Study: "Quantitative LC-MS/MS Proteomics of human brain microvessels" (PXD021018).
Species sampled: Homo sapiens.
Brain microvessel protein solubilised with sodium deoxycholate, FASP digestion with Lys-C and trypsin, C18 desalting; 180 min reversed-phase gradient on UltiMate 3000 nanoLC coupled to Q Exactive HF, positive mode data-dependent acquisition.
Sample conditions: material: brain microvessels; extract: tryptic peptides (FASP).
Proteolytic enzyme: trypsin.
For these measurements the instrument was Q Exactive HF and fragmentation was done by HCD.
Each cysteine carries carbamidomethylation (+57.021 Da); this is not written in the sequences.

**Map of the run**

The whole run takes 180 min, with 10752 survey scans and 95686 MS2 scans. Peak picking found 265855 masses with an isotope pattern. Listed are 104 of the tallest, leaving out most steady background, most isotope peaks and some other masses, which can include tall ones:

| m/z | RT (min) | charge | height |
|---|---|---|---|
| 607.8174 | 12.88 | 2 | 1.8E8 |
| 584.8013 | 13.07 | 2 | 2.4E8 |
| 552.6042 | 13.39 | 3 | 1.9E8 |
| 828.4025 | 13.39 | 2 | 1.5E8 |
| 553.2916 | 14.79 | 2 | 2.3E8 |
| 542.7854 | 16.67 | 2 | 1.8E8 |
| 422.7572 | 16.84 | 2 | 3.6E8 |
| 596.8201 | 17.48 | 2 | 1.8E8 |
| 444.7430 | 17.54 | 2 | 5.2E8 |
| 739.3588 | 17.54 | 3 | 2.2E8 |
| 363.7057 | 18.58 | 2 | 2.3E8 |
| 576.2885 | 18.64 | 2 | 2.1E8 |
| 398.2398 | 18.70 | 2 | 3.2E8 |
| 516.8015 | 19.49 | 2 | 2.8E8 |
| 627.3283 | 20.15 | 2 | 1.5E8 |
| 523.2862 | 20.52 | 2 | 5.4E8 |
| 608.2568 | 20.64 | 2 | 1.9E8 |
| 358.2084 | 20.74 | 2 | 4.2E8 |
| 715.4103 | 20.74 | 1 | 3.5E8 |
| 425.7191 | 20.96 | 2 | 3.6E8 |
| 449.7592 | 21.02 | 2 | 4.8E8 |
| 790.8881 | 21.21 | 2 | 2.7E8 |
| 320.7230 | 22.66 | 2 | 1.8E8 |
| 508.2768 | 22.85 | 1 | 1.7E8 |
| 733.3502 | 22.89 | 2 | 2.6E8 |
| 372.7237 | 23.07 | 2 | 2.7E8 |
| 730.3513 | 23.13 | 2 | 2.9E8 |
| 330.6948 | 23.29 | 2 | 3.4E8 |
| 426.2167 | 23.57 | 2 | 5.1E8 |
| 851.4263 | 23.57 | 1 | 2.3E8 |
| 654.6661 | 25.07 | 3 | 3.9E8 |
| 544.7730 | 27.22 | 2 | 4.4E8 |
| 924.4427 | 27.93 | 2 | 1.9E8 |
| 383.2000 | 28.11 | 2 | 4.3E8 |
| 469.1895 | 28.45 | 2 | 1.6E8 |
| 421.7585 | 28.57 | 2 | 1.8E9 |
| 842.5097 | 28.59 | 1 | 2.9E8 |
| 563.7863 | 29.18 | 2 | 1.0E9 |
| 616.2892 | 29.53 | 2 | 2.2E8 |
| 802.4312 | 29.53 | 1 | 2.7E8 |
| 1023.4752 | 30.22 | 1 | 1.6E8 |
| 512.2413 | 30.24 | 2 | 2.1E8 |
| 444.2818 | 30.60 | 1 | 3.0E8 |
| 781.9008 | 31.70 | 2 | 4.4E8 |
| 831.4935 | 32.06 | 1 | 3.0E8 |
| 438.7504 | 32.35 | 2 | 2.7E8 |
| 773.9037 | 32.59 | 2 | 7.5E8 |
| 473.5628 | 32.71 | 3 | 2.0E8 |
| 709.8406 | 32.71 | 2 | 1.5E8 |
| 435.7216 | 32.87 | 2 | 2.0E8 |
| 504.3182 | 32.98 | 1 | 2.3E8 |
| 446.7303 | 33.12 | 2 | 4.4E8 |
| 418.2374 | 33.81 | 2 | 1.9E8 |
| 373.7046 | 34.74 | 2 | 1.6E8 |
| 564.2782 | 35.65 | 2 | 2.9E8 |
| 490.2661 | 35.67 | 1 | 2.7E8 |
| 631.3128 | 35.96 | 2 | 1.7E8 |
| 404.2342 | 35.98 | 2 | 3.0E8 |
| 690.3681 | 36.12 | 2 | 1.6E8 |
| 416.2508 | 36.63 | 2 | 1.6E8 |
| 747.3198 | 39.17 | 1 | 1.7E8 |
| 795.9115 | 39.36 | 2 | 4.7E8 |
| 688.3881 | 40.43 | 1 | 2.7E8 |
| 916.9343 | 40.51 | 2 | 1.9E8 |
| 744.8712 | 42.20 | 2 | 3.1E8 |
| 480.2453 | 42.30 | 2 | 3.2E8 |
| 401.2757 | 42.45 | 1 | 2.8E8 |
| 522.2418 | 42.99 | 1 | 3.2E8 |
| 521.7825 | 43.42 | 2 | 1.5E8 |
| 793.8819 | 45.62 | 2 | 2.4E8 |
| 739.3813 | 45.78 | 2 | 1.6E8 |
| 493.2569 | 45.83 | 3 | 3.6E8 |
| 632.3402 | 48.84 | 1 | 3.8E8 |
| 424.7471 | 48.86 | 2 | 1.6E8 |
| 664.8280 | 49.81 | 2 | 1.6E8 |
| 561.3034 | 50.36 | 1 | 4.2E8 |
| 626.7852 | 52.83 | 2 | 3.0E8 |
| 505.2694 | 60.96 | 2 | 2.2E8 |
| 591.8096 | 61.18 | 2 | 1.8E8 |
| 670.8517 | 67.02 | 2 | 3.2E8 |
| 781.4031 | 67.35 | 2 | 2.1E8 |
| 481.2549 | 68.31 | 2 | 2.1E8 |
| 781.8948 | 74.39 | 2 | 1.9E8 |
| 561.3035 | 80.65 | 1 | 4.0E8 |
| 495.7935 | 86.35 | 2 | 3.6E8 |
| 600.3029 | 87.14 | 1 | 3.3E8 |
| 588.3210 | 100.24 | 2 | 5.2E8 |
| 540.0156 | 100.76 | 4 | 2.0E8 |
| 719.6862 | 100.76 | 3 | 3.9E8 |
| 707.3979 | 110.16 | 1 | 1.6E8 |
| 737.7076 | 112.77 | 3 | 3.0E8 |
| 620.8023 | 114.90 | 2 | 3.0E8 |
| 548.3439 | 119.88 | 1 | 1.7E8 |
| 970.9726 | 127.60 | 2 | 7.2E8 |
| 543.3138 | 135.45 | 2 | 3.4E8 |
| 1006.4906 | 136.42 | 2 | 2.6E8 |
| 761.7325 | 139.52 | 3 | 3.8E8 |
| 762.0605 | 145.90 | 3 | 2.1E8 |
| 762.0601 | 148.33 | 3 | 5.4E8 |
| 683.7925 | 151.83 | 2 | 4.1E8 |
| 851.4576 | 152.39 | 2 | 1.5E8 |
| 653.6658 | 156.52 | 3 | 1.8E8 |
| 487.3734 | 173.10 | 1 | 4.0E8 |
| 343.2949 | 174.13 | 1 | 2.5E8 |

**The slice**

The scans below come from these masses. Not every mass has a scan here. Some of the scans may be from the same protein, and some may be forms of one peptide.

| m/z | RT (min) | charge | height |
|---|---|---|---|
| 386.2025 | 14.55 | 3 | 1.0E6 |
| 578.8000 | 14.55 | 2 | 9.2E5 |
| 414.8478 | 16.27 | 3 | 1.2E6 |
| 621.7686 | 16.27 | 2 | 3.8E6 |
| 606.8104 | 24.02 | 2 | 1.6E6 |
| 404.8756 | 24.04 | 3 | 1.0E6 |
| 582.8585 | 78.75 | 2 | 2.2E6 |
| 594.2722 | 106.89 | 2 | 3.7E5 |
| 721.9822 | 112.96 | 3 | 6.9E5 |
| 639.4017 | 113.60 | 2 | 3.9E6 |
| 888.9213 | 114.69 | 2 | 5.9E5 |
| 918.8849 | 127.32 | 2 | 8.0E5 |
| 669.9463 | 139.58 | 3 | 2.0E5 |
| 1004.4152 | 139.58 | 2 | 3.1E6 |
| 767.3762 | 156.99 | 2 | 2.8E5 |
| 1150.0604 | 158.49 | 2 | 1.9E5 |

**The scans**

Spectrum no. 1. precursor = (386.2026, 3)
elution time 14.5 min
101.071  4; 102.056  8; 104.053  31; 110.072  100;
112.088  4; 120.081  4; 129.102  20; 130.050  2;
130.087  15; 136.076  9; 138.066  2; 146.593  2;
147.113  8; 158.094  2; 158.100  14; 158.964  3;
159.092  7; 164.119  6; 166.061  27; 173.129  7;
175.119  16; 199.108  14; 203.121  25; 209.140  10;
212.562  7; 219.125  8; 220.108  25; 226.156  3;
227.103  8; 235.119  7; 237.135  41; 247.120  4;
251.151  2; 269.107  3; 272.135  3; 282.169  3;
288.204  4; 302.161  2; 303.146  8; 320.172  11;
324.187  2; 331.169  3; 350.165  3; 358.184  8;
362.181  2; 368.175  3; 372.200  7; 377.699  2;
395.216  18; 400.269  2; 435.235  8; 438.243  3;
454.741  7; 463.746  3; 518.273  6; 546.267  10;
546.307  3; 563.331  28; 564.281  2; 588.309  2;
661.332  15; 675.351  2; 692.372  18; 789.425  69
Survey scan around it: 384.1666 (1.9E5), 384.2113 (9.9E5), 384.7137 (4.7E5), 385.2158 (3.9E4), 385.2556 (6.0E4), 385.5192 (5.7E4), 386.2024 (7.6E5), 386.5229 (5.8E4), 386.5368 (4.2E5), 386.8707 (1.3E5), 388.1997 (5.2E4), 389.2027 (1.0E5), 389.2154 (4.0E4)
Interpretation: MVHPEYRPK
Est. probability: 0.99
Source protein: Casein kinase II subunit beta (CSNK2B, P67870)
Fragment ions: {"102.06": "E immonium", "104.05": "M immonium", "110.07": "H immonium", "112.09": "R-NH3 immonium", "129.10": "y1-H2O", "130.09": "y1-NH3", "136.08": "Y immonium", "147.11": "y1", "199.11": "internal PE-CO", "203.12": "a2", "209.14": "internal VH-CO", "226.16": "y2-H2O", "227.10": "internal PE", "235.12": "internal HP", "237.14": "internal VH", "282.17": "y4(2+)", "320.17": "internal YR", "350.17": "b3-H2O", "368.18": "b3", "395.22": "y6(2+)", "400.27": "y3", "454.74": "y7-H2O(2+)", "463.75": "y7(2+)", "546.27": "internal PEYR", "546.31": "y4-NH3", "563.33": "y4", "675.35": "y5-NH3", "692.37": "y5", "789.43": "y6"}

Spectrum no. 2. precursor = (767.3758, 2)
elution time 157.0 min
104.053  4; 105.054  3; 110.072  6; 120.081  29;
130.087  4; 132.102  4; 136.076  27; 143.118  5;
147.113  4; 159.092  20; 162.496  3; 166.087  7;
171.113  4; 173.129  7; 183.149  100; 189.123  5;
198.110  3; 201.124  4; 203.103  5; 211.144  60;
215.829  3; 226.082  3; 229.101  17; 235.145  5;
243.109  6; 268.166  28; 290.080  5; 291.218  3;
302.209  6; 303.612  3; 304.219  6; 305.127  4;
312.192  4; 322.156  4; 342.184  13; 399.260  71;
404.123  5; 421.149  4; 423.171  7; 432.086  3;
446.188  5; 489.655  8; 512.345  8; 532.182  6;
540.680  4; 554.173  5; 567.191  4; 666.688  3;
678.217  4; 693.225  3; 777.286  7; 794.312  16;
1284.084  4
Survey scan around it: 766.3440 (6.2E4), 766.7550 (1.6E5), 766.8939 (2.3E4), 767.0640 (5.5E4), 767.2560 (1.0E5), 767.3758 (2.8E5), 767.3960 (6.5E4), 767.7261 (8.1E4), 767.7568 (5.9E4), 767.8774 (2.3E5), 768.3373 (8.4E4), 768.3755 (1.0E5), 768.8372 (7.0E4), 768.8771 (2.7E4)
Interpretation: VYCENQPMLPIGL
Est. probability: 0.99
Source protein: Casein kinase II subunit beta (CSNK2B, P67870)
Fragment ions: {"104.05": "M immonium", "132.10": "y1", "136.08": "Y immonium", "171.11": "y2-H2O", "189.12": "y2", "235.15": "a2", "268.17": "internal PIG", "302.21": "y3", "342.18": "internal PML", "399.26": "y4", "404.12": "internal CEN", "423.17": "b3", "512.35": "y5", "532.18": "internal CENQ", "567.19": "internal YCEN", "777.29": "b6-NH3", "794.31": "b6"}

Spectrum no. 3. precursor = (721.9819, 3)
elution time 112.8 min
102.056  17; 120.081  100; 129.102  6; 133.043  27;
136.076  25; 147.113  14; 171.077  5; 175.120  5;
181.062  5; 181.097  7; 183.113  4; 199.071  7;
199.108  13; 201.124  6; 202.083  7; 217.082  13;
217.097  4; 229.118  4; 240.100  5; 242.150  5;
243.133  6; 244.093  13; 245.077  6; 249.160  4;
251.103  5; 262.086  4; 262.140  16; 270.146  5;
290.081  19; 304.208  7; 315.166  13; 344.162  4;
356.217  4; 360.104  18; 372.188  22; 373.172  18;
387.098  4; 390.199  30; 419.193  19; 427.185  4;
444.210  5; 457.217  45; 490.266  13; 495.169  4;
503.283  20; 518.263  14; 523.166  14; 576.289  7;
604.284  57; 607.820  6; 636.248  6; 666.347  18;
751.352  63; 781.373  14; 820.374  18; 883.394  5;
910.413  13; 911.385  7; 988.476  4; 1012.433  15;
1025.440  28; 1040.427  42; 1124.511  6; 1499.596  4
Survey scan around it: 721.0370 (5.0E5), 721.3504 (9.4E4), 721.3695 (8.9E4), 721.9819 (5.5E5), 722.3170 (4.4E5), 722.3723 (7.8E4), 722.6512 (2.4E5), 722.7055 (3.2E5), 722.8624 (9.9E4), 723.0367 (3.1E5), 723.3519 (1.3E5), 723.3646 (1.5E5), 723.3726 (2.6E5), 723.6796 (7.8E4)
Interpretation: RGNEFFCEVDEDYIQDK
Est. probability: 0.99
Source protein: Casein kinase II subunit beta (CSNK2B, P67870)
Fragment ions: {"102.06": "E immonium", "120.08": "F immonium", "129.10": "y1-H2O", "133.04": "C(cam) immonium", "136.08": "Y immonium", "147.11": "y1", "201.12": "internal EV-CO", "217.08": "internal DE-CO", "229.12": "internal EV", "242.15": "internal IQ", "244.09": "internal NE", "245.08": "internal DE", "262.09": "internal CE-CO", "262.14": "y2", "290.08": "internal CE", "360.10": "internal DED", "372.19": "y3-H2O", "373.17": "y3-NH3", "390.20": "y3", "457.22": "b4", "503.28": "y4", "523.17": "internal DEDY", "576.29": "a5", "604.28": "b5", "666.35": "y5", "751.35": "b6", "781.37": "y6", "883.39": "a7", "910.41": "y7", "911.39": "b7", "1012.43": "a8", "1025.44": "y8", "1040.43": "b8", "1124.51": "y9"}

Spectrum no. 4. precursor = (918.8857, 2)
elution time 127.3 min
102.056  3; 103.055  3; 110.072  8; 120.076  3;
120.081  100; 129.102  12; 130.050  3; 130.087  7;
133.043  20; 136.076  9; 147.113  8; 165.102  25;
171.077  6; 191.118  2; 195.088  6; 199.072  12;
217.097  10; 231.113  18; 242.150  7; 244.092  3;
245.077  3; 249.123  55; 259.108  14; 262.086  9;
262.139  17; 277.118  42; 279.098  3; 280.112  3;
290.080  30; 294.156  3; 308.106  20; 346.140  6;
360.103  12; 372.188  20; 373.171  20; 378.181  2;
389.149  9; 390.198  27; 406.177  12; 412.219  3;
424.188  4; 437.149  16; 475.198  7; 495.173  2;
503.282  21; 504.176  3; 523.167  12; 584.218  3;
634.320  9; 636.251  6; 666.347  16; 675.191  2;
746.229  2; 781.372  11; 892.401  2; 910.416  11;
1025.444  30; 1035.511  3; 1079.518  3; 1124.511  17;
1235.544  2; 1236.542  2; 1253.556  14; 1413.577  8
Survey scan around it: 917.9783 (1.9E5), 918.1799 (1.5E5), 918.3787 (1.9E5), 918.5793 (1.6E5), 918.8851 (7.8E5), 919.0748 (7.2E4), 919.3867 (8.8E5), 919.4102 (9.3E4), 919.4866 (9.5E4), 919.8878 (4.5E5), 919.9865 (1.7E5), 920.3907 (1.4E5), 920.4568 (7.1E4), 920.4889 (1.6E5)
Against scan 3, this peptide measures about 327.17 Da lighter. The peaks in common include scan 3's y2, y3, y4, y5, y6, y7, y8 and y9. Shifted by that mass: scan 3's b5 to 277.12 (b2 here), b6 to 424.19 (b3 here), b7 to 584.22 (b4 here).
Interpretation: EFFCEVDEDYIQDK
Est. probability: 0.99
Source protein: Casein kinase II subunit beta (CSNK2B, P67870)
Fragment ions: {"102.06": "a1", "120.08": "F immonium", "129.10": "y1-H2O", "130.09": "y1-NH3", "133.04": "C(cam) immonium", "136.08": "Y immonium", "147.11": "y1", "242.15": "internal IQ", "244.09": "internal QD", "245.08": "internal DE", "249.12": "a2", "259.11": "b2-H2O", "262.09": "internal CE-CO", "262.14": "y2", "277.12": "b2", "279.10": "internal DY", "280.11": "internal FC-CO", "290.08": "internal CE", "308.11": "internal FC", "360.10": "internal DED", "372.19": "y3-H2O", "373.17": "y3-NH3", "389.15": "internal CEV", "390.20": "y3", "406.18": "b3-H2O", "424.19": "b3", "437.15": "internal FCE", "503.28": "y4", "504.18": "internal CEVD", "523.17": "internal DEDY", "584.22": "b4", "666.35": "y5", "781.37": "y6", "892.40": "y7-H2O", "910.42": "y7", "1025.44": "y8", "1124.51": "y9", "1235.54": "y10-H2O", "1236.54": "y10-H2O 13C", "1253.56": "y10", "1413.58": "y11"}

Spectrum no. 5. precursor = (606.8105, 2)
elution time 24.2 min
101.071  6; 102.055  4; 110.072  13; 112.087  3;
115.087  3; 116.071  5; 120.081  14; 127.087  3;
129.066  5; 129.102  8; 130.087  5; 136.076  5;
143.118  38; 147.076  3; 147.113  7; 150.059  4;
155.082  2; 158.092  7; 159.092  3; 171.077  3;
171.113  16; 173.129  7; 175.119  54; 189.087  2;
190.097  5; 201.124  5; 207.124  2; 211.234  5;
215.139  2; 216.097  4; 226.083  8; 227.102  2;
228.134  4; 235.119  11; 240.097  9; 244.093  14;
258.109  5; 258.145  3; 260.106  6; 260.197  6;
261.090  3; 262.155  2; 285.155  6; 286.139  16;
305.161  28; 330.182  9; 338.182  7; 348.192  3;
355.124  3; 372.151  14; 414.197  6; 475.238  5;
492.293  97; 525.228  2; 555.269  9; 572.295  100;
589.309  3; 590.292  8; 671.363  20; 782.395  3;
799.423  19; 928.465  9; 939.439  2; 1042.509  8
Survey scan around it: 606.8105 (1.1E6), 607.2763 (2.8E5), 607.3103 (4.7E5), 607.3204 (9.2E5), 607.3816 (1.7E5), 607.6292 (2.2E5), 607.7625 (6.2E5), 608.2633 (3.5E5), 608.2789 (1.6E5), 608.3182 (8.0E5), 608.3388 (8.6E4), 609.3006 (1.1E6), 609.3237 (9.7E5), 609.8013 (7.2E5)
Interpretation: GLNEQVPHYR
Est. probability: 0.99
Source protein: Casein kinase II subunit beta (CSNK2B, P67870)
Fragment ions: {"101.07": "Q immonium", "102.06": "E immonium", "110.07": "H immonium", "112.09": "R-NH3 immonium", "136.08": "Y immonium", "143.12": "a2", "158.09": "y1-NH3", "171.11": "b2", "175.12": "y1", "207.12": "internal PH-CO", "216.10": "internal NE-CO", "226.08": "internal NE-H2O", "228.13": "internal LN", "235.12": "internal PH", "240.10": "internal EQ-H2O", "244.09": "internal NE", "258.11": "internal EQ", "285.16": "b3", "338.18": "y2", "372.15": "internal NEQ", "414.20": "b4", "475.24": "y3", "525.23": "b5-NH3", "555.27": "y4-NH3", "572.30": "y4", "671.36": "y5", "782.40": "y6-NH3", "799.42": "y6", "928.47": "y7", "1042.51": "y8"}

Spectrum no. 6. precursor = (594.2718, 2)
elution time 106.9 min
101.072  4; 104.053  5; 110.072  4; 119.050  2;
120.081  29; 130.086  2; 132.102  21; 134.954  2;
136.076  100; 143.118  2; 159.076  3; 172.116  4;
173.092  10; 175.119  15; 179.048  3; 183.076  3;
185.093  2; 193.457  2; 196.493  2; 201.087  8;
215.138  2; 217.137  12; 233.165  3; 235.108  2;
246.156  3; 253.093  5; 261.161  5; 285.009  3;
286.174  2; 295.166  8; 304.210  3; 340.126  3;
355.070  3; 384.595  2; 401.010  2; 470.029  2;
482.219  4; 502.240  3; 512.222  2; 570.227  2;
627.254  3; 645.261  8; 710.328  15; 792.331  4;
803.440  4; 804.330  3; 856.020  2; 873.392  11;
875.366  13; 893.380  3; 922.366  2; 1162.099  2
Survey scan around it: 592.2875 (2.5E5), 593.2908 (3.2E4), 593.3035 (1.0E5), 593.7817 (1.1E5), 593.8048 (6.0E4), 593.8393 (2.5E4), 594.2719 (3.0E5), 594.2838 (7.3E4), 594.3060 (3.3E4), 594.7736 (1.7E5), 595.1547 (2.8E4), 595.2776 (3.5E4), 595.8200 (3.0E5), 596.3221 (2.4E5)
Interpretation: ASFSHDFTYL
Est. probability: 0.99
Source protein: WD repeat-containing protein 44 (WDR44, Q5JSH3)
Fragment ions: {"110.07": "H immonium", "120.08": "F immonium", "132.10": "y1", "136.08": "Y immonium", "159.08": "b2", "235.11": "internal SF", "253.09": "internal HD", "295.17": "y2", "340.13": "internal SHD", "512.22": "b5-H2O", "627.25": "b6-H2O", "645.26": "b6", "792.33": "b7", "875.37": "b8-H2O", "893.38": "b8"}

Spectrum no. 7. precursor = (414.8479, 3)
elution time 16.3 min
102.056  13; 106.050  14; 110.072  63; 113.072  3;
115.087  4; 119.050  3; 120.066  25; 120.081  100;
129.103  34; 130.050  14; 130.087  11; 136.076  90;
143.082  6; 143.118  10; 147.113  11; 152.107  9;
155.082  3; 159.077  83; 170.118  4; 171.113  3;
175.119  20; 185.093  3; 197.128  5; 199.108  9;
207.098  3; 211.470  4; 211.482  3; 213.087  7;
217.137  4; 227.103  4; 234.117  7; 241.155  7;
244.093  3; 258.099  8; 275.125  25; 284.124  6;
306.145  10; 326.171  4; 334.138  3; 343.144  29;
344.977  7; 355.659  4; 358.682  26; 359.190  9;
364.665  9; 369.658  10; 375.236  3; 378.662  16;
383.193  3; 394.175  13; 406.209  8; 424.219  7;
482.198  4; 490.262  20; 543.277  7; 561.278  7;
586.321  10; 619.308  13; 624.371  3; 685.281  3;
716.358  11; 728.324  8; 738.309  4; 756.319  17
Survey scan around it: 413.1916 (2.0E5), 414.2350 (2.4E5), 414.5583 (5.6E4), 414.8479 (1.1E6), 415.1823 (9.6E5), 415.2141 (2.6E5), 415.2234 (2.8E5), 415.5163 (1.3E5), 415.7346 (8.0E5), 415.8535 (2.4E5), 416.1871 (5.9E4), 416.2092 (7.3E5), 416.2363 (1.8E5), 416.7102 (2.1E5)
Interpretation: HHHTDGAYFGT
Est. probability: 0.60
Source protein: Casein kinase II subunit beta (CSNK2B, P67870), if the peptide is right
Fragment ions: {"102.06": "y1-H2O", "110.07": "H immonium", "120.07": "y1", "120.08": "F immonium", "136.08": "Y immonium", "159.08": "y2-H2O", "244.09": "internal DGA", "275.13": "b2", "306.15": "y3-H2O", "334.14": "b6-H2O(2+)", "343.14": "b6(2+)", "369.66": "b7-H2O(2+)", "378.66": "b7(2+)", "394.18": "b3-H2O", "685.28": "b6", "728.32": "a7", "738.31": "b7-H2O", "756.32": "b7"}

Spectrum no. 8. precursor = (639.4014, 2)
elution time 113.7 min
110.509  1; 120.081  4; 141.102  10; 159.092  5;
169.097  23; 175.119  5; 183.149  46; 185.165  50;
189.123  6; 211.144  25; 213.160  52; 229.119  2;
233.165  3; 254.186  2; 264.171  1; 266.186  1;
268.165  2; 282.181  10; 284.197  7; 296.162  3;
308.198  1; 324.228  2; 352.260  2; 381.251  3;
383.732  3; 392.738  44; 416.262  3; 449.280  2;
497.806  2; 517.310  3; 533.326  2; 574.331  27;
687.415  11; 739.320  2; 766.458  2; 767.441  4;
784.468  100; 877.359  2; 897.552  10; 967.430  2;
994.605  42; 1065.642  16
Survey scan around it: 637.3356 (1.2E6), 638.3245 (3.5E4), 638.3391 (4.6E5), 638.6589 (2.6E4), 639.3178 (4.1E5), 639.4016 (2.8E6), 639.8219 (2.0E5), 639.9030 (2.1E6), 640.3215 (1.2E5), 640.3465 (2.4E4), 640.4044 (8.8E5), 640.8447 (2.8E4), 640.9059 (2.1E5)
Interpretation: LVAPLPLGTGALR
Est. probability: 0.99
Source protein: von Willebrand factor A domain-containing protein 1 (VWA1, Q6PCB0)
Fragment ions: {"141.10": "internal AP-CO", "169.10": "internal AP", "175.12": "y1", "183.15": "internal PL-CO", "185.17": "a2", "211.14": "internal PL", "213.16": "b2", "266.19": "b3-H2O", "268.17": "internal VAP", "282.18": "internal APL", "284.20": "b3", "308.20": "internal PLP", "324.23": "internal LPL", "381.25": "b4", "383.73": "y8-H2O(2+)", "392.74": "y8(2+)", "416.26": "y4", "449.28": "y9(2+)", "497.81": "y10(2+)", "517.31": "y5", "533.33": "y11(2+)", "574.33": "y6", "687.42": "y7", "766.46": "y8-H2O", "767.44": "y8-NH3", "784.47": "y8", "897.55": "y9", "994.61": "y10", "1065.64": "y11"}

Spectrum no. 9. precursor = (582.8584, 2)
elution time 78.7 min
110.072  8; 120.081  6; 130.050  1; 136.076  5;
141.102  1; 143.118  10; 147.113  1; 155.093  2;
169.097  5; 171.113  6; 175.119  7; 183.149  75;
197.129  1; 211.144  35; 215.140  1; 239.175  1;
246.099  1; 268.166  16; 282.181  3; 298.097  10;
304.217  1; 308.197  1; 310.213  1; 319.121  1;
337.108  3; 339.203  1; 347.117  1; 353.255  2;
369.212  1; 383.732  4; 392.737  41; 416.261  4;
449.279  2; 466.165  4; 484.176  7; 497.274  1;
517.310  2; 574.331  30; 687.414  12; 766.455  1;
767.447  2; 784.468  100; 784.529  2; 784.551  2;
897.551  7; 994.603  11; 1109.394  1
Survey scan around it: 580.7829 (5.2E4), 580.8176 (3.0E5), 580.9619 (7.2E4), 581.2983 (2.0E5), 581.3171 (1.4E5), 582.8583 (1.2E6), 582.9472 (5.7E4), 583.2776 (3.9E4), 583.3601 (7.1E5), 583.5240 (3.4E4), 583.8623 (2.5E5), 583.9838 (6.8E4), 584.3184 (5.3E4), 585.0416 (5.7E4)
Against scan 8, the neutral mass is about 113.09 Da lighter. Shared peaks include scan 8's y5, y6, y7, y8, y8(2+), y9, y9(2+) and y10. Shifted by that mass: scan 8's b3 to 171.11 (b2 here), b4 to 268.17 (b3 here).
Interpretation: VAPLPLGTGALR
Est. probability: 0.99
Source protein: von Willebrand factor A domain-containing protein 1 (VWA1, Q6PCB0)
Fragment ions: {"141.10": "internal AP-CO", "143.12": "a2", "169.10": "internal AP", "171.11": "b2", "175.12": "y1", "183.15": "internal PL-CO", "211.14": "internal PL", "268.17": "b3", "282.18": "internal APL", "308.20": "internal PLP", "369.21": "internal PLGT", "383.73": "y8-H2O(2+)", "392.74": "y8(2+)", "416.26": "y4", "449.28": "y9(2+)", "497.27": "internal PLGTGA", "517.31": "y5", "574.33": "y6", "687.41": "y7", "766.46": "y8-H2O", "767.45": "y8-NH3", "784.47": "y8", "897.55": "y9", "994.60": "y10"}

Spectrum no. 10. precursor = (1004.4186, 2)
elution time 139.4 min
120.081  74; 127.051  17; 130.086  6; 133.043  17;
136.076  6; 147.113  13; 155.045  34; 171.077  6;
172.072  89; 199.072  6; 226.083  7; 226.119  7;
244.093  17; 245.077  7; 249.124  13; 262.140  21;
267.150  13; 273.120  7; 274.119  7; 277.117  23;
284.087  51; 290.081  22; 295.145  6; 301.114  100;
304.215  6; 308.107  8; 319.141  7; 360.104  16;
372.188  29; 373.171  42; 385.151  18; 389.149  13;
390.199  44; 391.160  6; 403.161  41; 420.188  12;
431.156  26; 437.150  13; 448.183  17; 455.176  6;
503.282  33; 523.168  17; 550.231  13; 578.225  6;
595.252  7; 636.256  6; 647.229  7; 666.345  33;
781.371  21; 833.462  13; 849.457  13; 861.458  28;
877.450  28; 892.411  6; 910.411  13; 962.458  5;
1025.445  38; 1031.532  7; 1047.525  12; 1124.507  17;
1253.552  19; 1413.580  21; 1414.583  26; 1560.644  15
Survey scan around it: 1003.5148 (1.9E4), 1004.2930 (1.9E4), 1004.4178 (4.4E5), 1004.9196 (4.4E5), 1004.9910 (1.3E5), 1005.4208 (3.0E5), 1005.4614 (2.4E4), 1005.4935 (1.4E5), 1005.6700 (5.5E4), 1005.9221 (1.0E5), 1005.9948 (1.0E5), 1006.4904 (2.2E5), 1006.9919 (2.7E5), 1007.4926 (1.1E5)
Against scan 3, this peptide measures about 156.10 Da lighter. Recurring here: that scan's y2, y3, y4, y5, y6, y7, y8 and y9. Shifted by that mass: that scan's b4 to 301.11 (b3 here), b5 to 448.18 (b4 here), b6 to 595.25 (b5 here).
Interpretation: GNEFFCEVDEDYIQDK
Est. probability: 0.99
Source protein: Casein kinase II subunit beta (CSNK2B, P67870)
Fragment ions: {"120.08": "F immonium", "130.09": "y1-NH3", "133.04": "C(cam) immonium", "136.08": "Y immonium", "147.11": "y1", "155.05": "b2-NH3", "172.07": "b2", "226.08": "internal NE-H2O", "244.09": "internal NE", "245.08": "internal DE", "249.12": "internal EF-CO", "262.14": "y2", "267.15": "internal FF-CO", "273.12": "a3", "277.12": "internal EF", "284.09": "b3-NH3", "290.08": "internal CE", "295.15": "internal FF", "301.11": "b3", "308.11": "internal FC", "360.10": "internal DED", "372.19": "y3-H2O", "373.17": "y3-NH3", "389.15": "internal CEV", "390.20": "y3", "391.16": "internal NEF", "420.19": "a4", "431.16": "b4-NH3", "437.15": "internal FCE", "448.18": "b4", "455.18": "internal FFC", "503.28": "y4", "523.17": "internal DEDY", "578.23": "b5-NH3", "595.25": "b5", "666.35": "y5", "781.37": "y6", "892.41": "y7-H2O", "910.41": "y7", "1025.45": "y8", "1124.51": "y9", "1253.55": "y10", "1413.58": "y11", "1414.58": "y11 13C", "1560.64": "y12"}

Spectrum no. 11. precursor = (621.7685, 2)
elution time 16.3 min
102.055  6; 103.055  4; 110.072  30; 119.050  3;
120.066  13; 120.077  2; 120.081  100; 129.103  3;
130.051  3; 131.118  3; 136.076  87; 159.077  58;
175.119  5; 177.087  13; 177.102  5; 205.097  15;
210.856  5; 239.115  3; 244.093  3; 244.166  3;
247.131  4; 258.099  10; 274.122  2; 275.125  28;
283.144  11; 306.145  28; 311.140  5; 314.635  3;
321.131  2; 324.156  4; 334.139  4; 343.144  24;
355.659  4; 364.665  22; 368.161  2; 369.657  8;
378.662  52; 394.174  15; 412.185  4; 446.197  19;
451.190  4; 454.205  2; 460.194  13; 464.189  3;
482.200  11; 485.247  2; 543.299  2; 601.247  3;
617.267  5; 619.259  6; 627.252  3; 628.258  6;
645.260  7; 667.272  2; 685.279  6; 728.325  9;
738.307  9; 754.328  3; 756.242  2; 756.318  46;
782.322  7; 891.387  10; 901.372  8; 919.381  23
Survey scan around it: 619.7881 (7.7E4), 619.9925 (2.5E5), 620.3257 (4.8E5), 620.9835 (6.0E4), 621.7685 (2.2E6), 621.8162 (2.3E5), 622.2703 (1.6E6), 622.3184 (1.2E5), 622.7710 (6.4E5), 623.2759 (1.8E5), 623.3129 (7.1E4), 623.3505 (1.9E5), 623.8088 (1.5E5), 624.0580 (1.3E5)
Interpretation: HHHTDGAYFGT
Est. probability: 0.99
Source protein: Casein kinase II subunit beta (CSNK2B, P67870)
Fragment ions: {"102.06": "y1-H2O", "110.07": "H immonium", "120.07": "y1", "120.08": "F immonium", "136.08": "Y immonium", "159.08": "y2-H2O", "177.09": "y2", "177.10": "internal FG-CO", "205.10": "internal FG", "239.12": "internal HT", "244.09": "internal DGA", "247.13": "a2", "275.13": "b2", "283.14": "internal YF-CO", "306.15": "y3-H2O", "311.14": "internal YF", "314.64": "b5(2+)", "324.16": "y3", "334.14": "b6-H2O(2+)", "343.14": "b6(2+)", "368.16": "internal YFG", "369.66": "b7-H2O(2+)", "378.66": "b7(2+)", "394.17": "b3-H2O", "412.19": "b3", "451.19": "b8-H2O(2+)", "460.19": "b8(2+)", "628.26": "b5", "667.27": "b6-H2O", "685.28": "b6", "728.33": "a7", "738.31": "b7-H2O", "756.32": "b7", "891.39": "a8", "901.37": "b8-H2O", "919.38": "b8"}

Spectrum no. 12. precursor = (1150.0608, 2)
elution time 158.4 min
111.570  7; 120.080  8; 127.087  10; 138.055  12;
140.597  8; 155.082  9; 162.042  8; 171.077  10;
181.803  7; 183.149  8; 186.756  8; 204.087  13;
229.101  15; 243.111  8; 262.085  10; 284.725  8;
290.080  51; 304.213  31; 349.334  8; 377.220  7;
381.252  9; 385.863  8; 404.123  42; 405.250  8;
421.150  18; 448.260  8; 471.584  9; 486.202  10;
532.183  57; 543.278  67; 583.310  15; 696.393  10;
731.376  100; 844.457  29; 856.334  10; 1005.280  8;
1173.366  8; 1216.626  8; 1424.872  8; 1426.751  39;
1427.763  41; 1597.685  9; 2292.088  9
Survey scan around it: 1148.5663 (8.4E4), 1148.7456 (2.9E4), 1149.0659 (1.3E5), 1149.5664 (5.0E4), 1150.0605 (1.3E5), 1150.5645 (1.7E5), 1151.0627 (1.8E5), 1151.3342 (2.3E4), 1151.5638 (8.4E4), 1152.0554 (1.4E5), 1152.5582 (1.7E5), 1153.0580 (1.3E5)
Interpretation: CENQPMLPIGLSDIPGEAMVK
Est. probability: 0.90
Source protein: Casein kinase II subunit beta (CSNK2B, P67870)
Fragment ions: {"127.09": "internal PG-CO", "155.08": "internal PG", "229.10": "internal PM", "243.11": "internal NQ", "262.09": "a2", "290.08": "b2", "377.22": "y3", "381.25": "internal LPIG", "404.12": "b3", "448.26": "y4", "486.20": "internal PGEAM", "532.18": "b4", "583.31": "internal PIGLSD", "731.38": "y7", "844.46": "y8", "856.33": "b7-NH3", "1216.63": "y12", "1426.75": "y14", "1427.76": "y14 13C"}

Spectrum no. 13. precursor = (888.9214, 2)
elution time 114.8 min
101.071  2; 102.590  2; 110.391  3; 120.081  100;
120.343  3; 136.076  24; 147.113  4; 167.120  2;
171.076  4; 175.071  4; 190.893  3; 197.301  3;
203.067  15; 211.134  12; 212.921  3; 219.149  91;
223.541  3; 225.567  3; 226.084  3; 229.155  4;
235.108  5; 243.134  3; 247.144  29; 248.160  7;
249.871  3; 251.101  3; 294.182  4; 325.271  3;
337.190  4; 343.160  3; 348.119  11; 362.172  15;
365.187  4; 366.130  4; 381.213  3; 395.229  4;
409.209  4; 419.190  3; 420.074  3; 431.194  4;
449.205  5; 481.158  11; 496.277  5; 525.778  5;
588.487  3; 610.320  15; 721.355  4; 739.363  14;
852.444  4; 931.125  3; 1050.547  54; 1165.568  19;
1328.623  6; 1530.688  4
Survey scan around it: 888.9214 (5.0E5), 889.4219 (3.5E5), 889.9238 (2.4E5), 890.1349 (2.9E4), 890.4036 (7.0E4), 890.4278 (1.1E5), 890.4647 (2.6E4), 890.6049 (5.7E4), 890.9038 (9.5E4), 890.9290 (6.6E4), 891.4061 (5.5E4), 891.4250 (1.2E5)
Interpretation: FVDSYDPTIENTFTK
Est. probability: 0.99
Source protein: GTP-binding protein Rheb (RHEB, Q15382)
Fragment ions: {"120.08": "F immonium", "136.08": "Y immonium", "147.11": "y1", "175.07": "internal DS-CO", "203.07": "internal DS", "219.15": "a2", "243.13": "internal IE", "247.14": "b2", "248.16": "y2", "251.10": "internal SY", "348.12": "internal DSY-H2O", "362.17": "b3", "366.13": "internal DSY", "395.23": "y3", "431.19": "b4-H2O", "449.21": "b4", "481.16": "internal DSYD", "496.28": "y4", "525.78": "y9(2+)", "610.32": "y5", "721.36": "y6-H2O", "739.36": "y6", "852.44": "y7", "1050.55": "y9", "1165.57": "y10", "1530.69": "y13"}

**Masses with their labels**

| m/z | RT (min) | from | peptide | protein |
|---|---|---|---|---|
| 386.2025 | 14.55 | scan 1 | MVHPEYRPK | CSNK2B |
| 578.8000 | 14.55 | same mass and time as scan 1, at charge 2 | MVHPEYRPK | CSNK2B |
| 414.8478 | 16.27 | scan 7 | HHHTDGAYFGT (uncertain) | CSNK2B, if the peptide is right |
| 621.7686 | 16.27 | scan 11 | HHHTDGAYFGT | CSNK2B |
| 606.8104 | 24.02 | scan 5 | GLNEQVPHYR | CSNK2B |
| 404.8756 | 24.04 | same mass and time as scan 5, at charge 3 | GLNEQVPHYR | CSNK2B |
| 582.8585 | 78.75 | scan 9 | VAPLPLGTGALR | VWA1 |
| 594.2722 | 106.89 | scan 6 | ASFSHDFTYL | WDR44 |
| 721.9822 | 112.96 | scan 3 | RGNEFFCEVDEDYIQDK | CSNK2B |
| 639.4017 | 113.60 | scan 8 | LVAPLPLGTGALR | VWA1 |
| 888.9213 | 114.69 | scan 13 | FVDSYDPTIENTFTK | RHEB |
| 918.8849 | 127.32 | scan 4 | EFFCEVDEDYIQDK | CSNK2B |
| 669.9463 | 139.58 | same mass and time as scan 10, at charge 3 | GNEFFCEVDEDYIQDK | CSNK2B |
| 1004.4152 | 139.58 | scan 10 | GNEFFCEVDEDYIQDK | CSNK2B |
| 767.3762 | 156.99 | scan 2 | VYCENQPMLPIGL | CSNK2B |
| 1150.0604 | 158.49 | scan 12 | CENQPMLPIGLSDIPGEAMVK | CSNK2B |

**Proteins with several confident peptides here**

- Scans 1, 2, 3, 4, 5, 10, 11 and 12: 8 peptides of Casein kinase II subunit beta (CSNK2B, P67870). These scans cover residues 17-33, 38-47, 112-134, 151-161 and 169-177 of its 215 residues. Scan 7 may belong here too.
- Scans 8 and 9: 2 peptides of von Willebrand factor A domain-containing protein 1 (VWA1, Q6PCB0). These scans cover residues 60-72 of its 445 residues.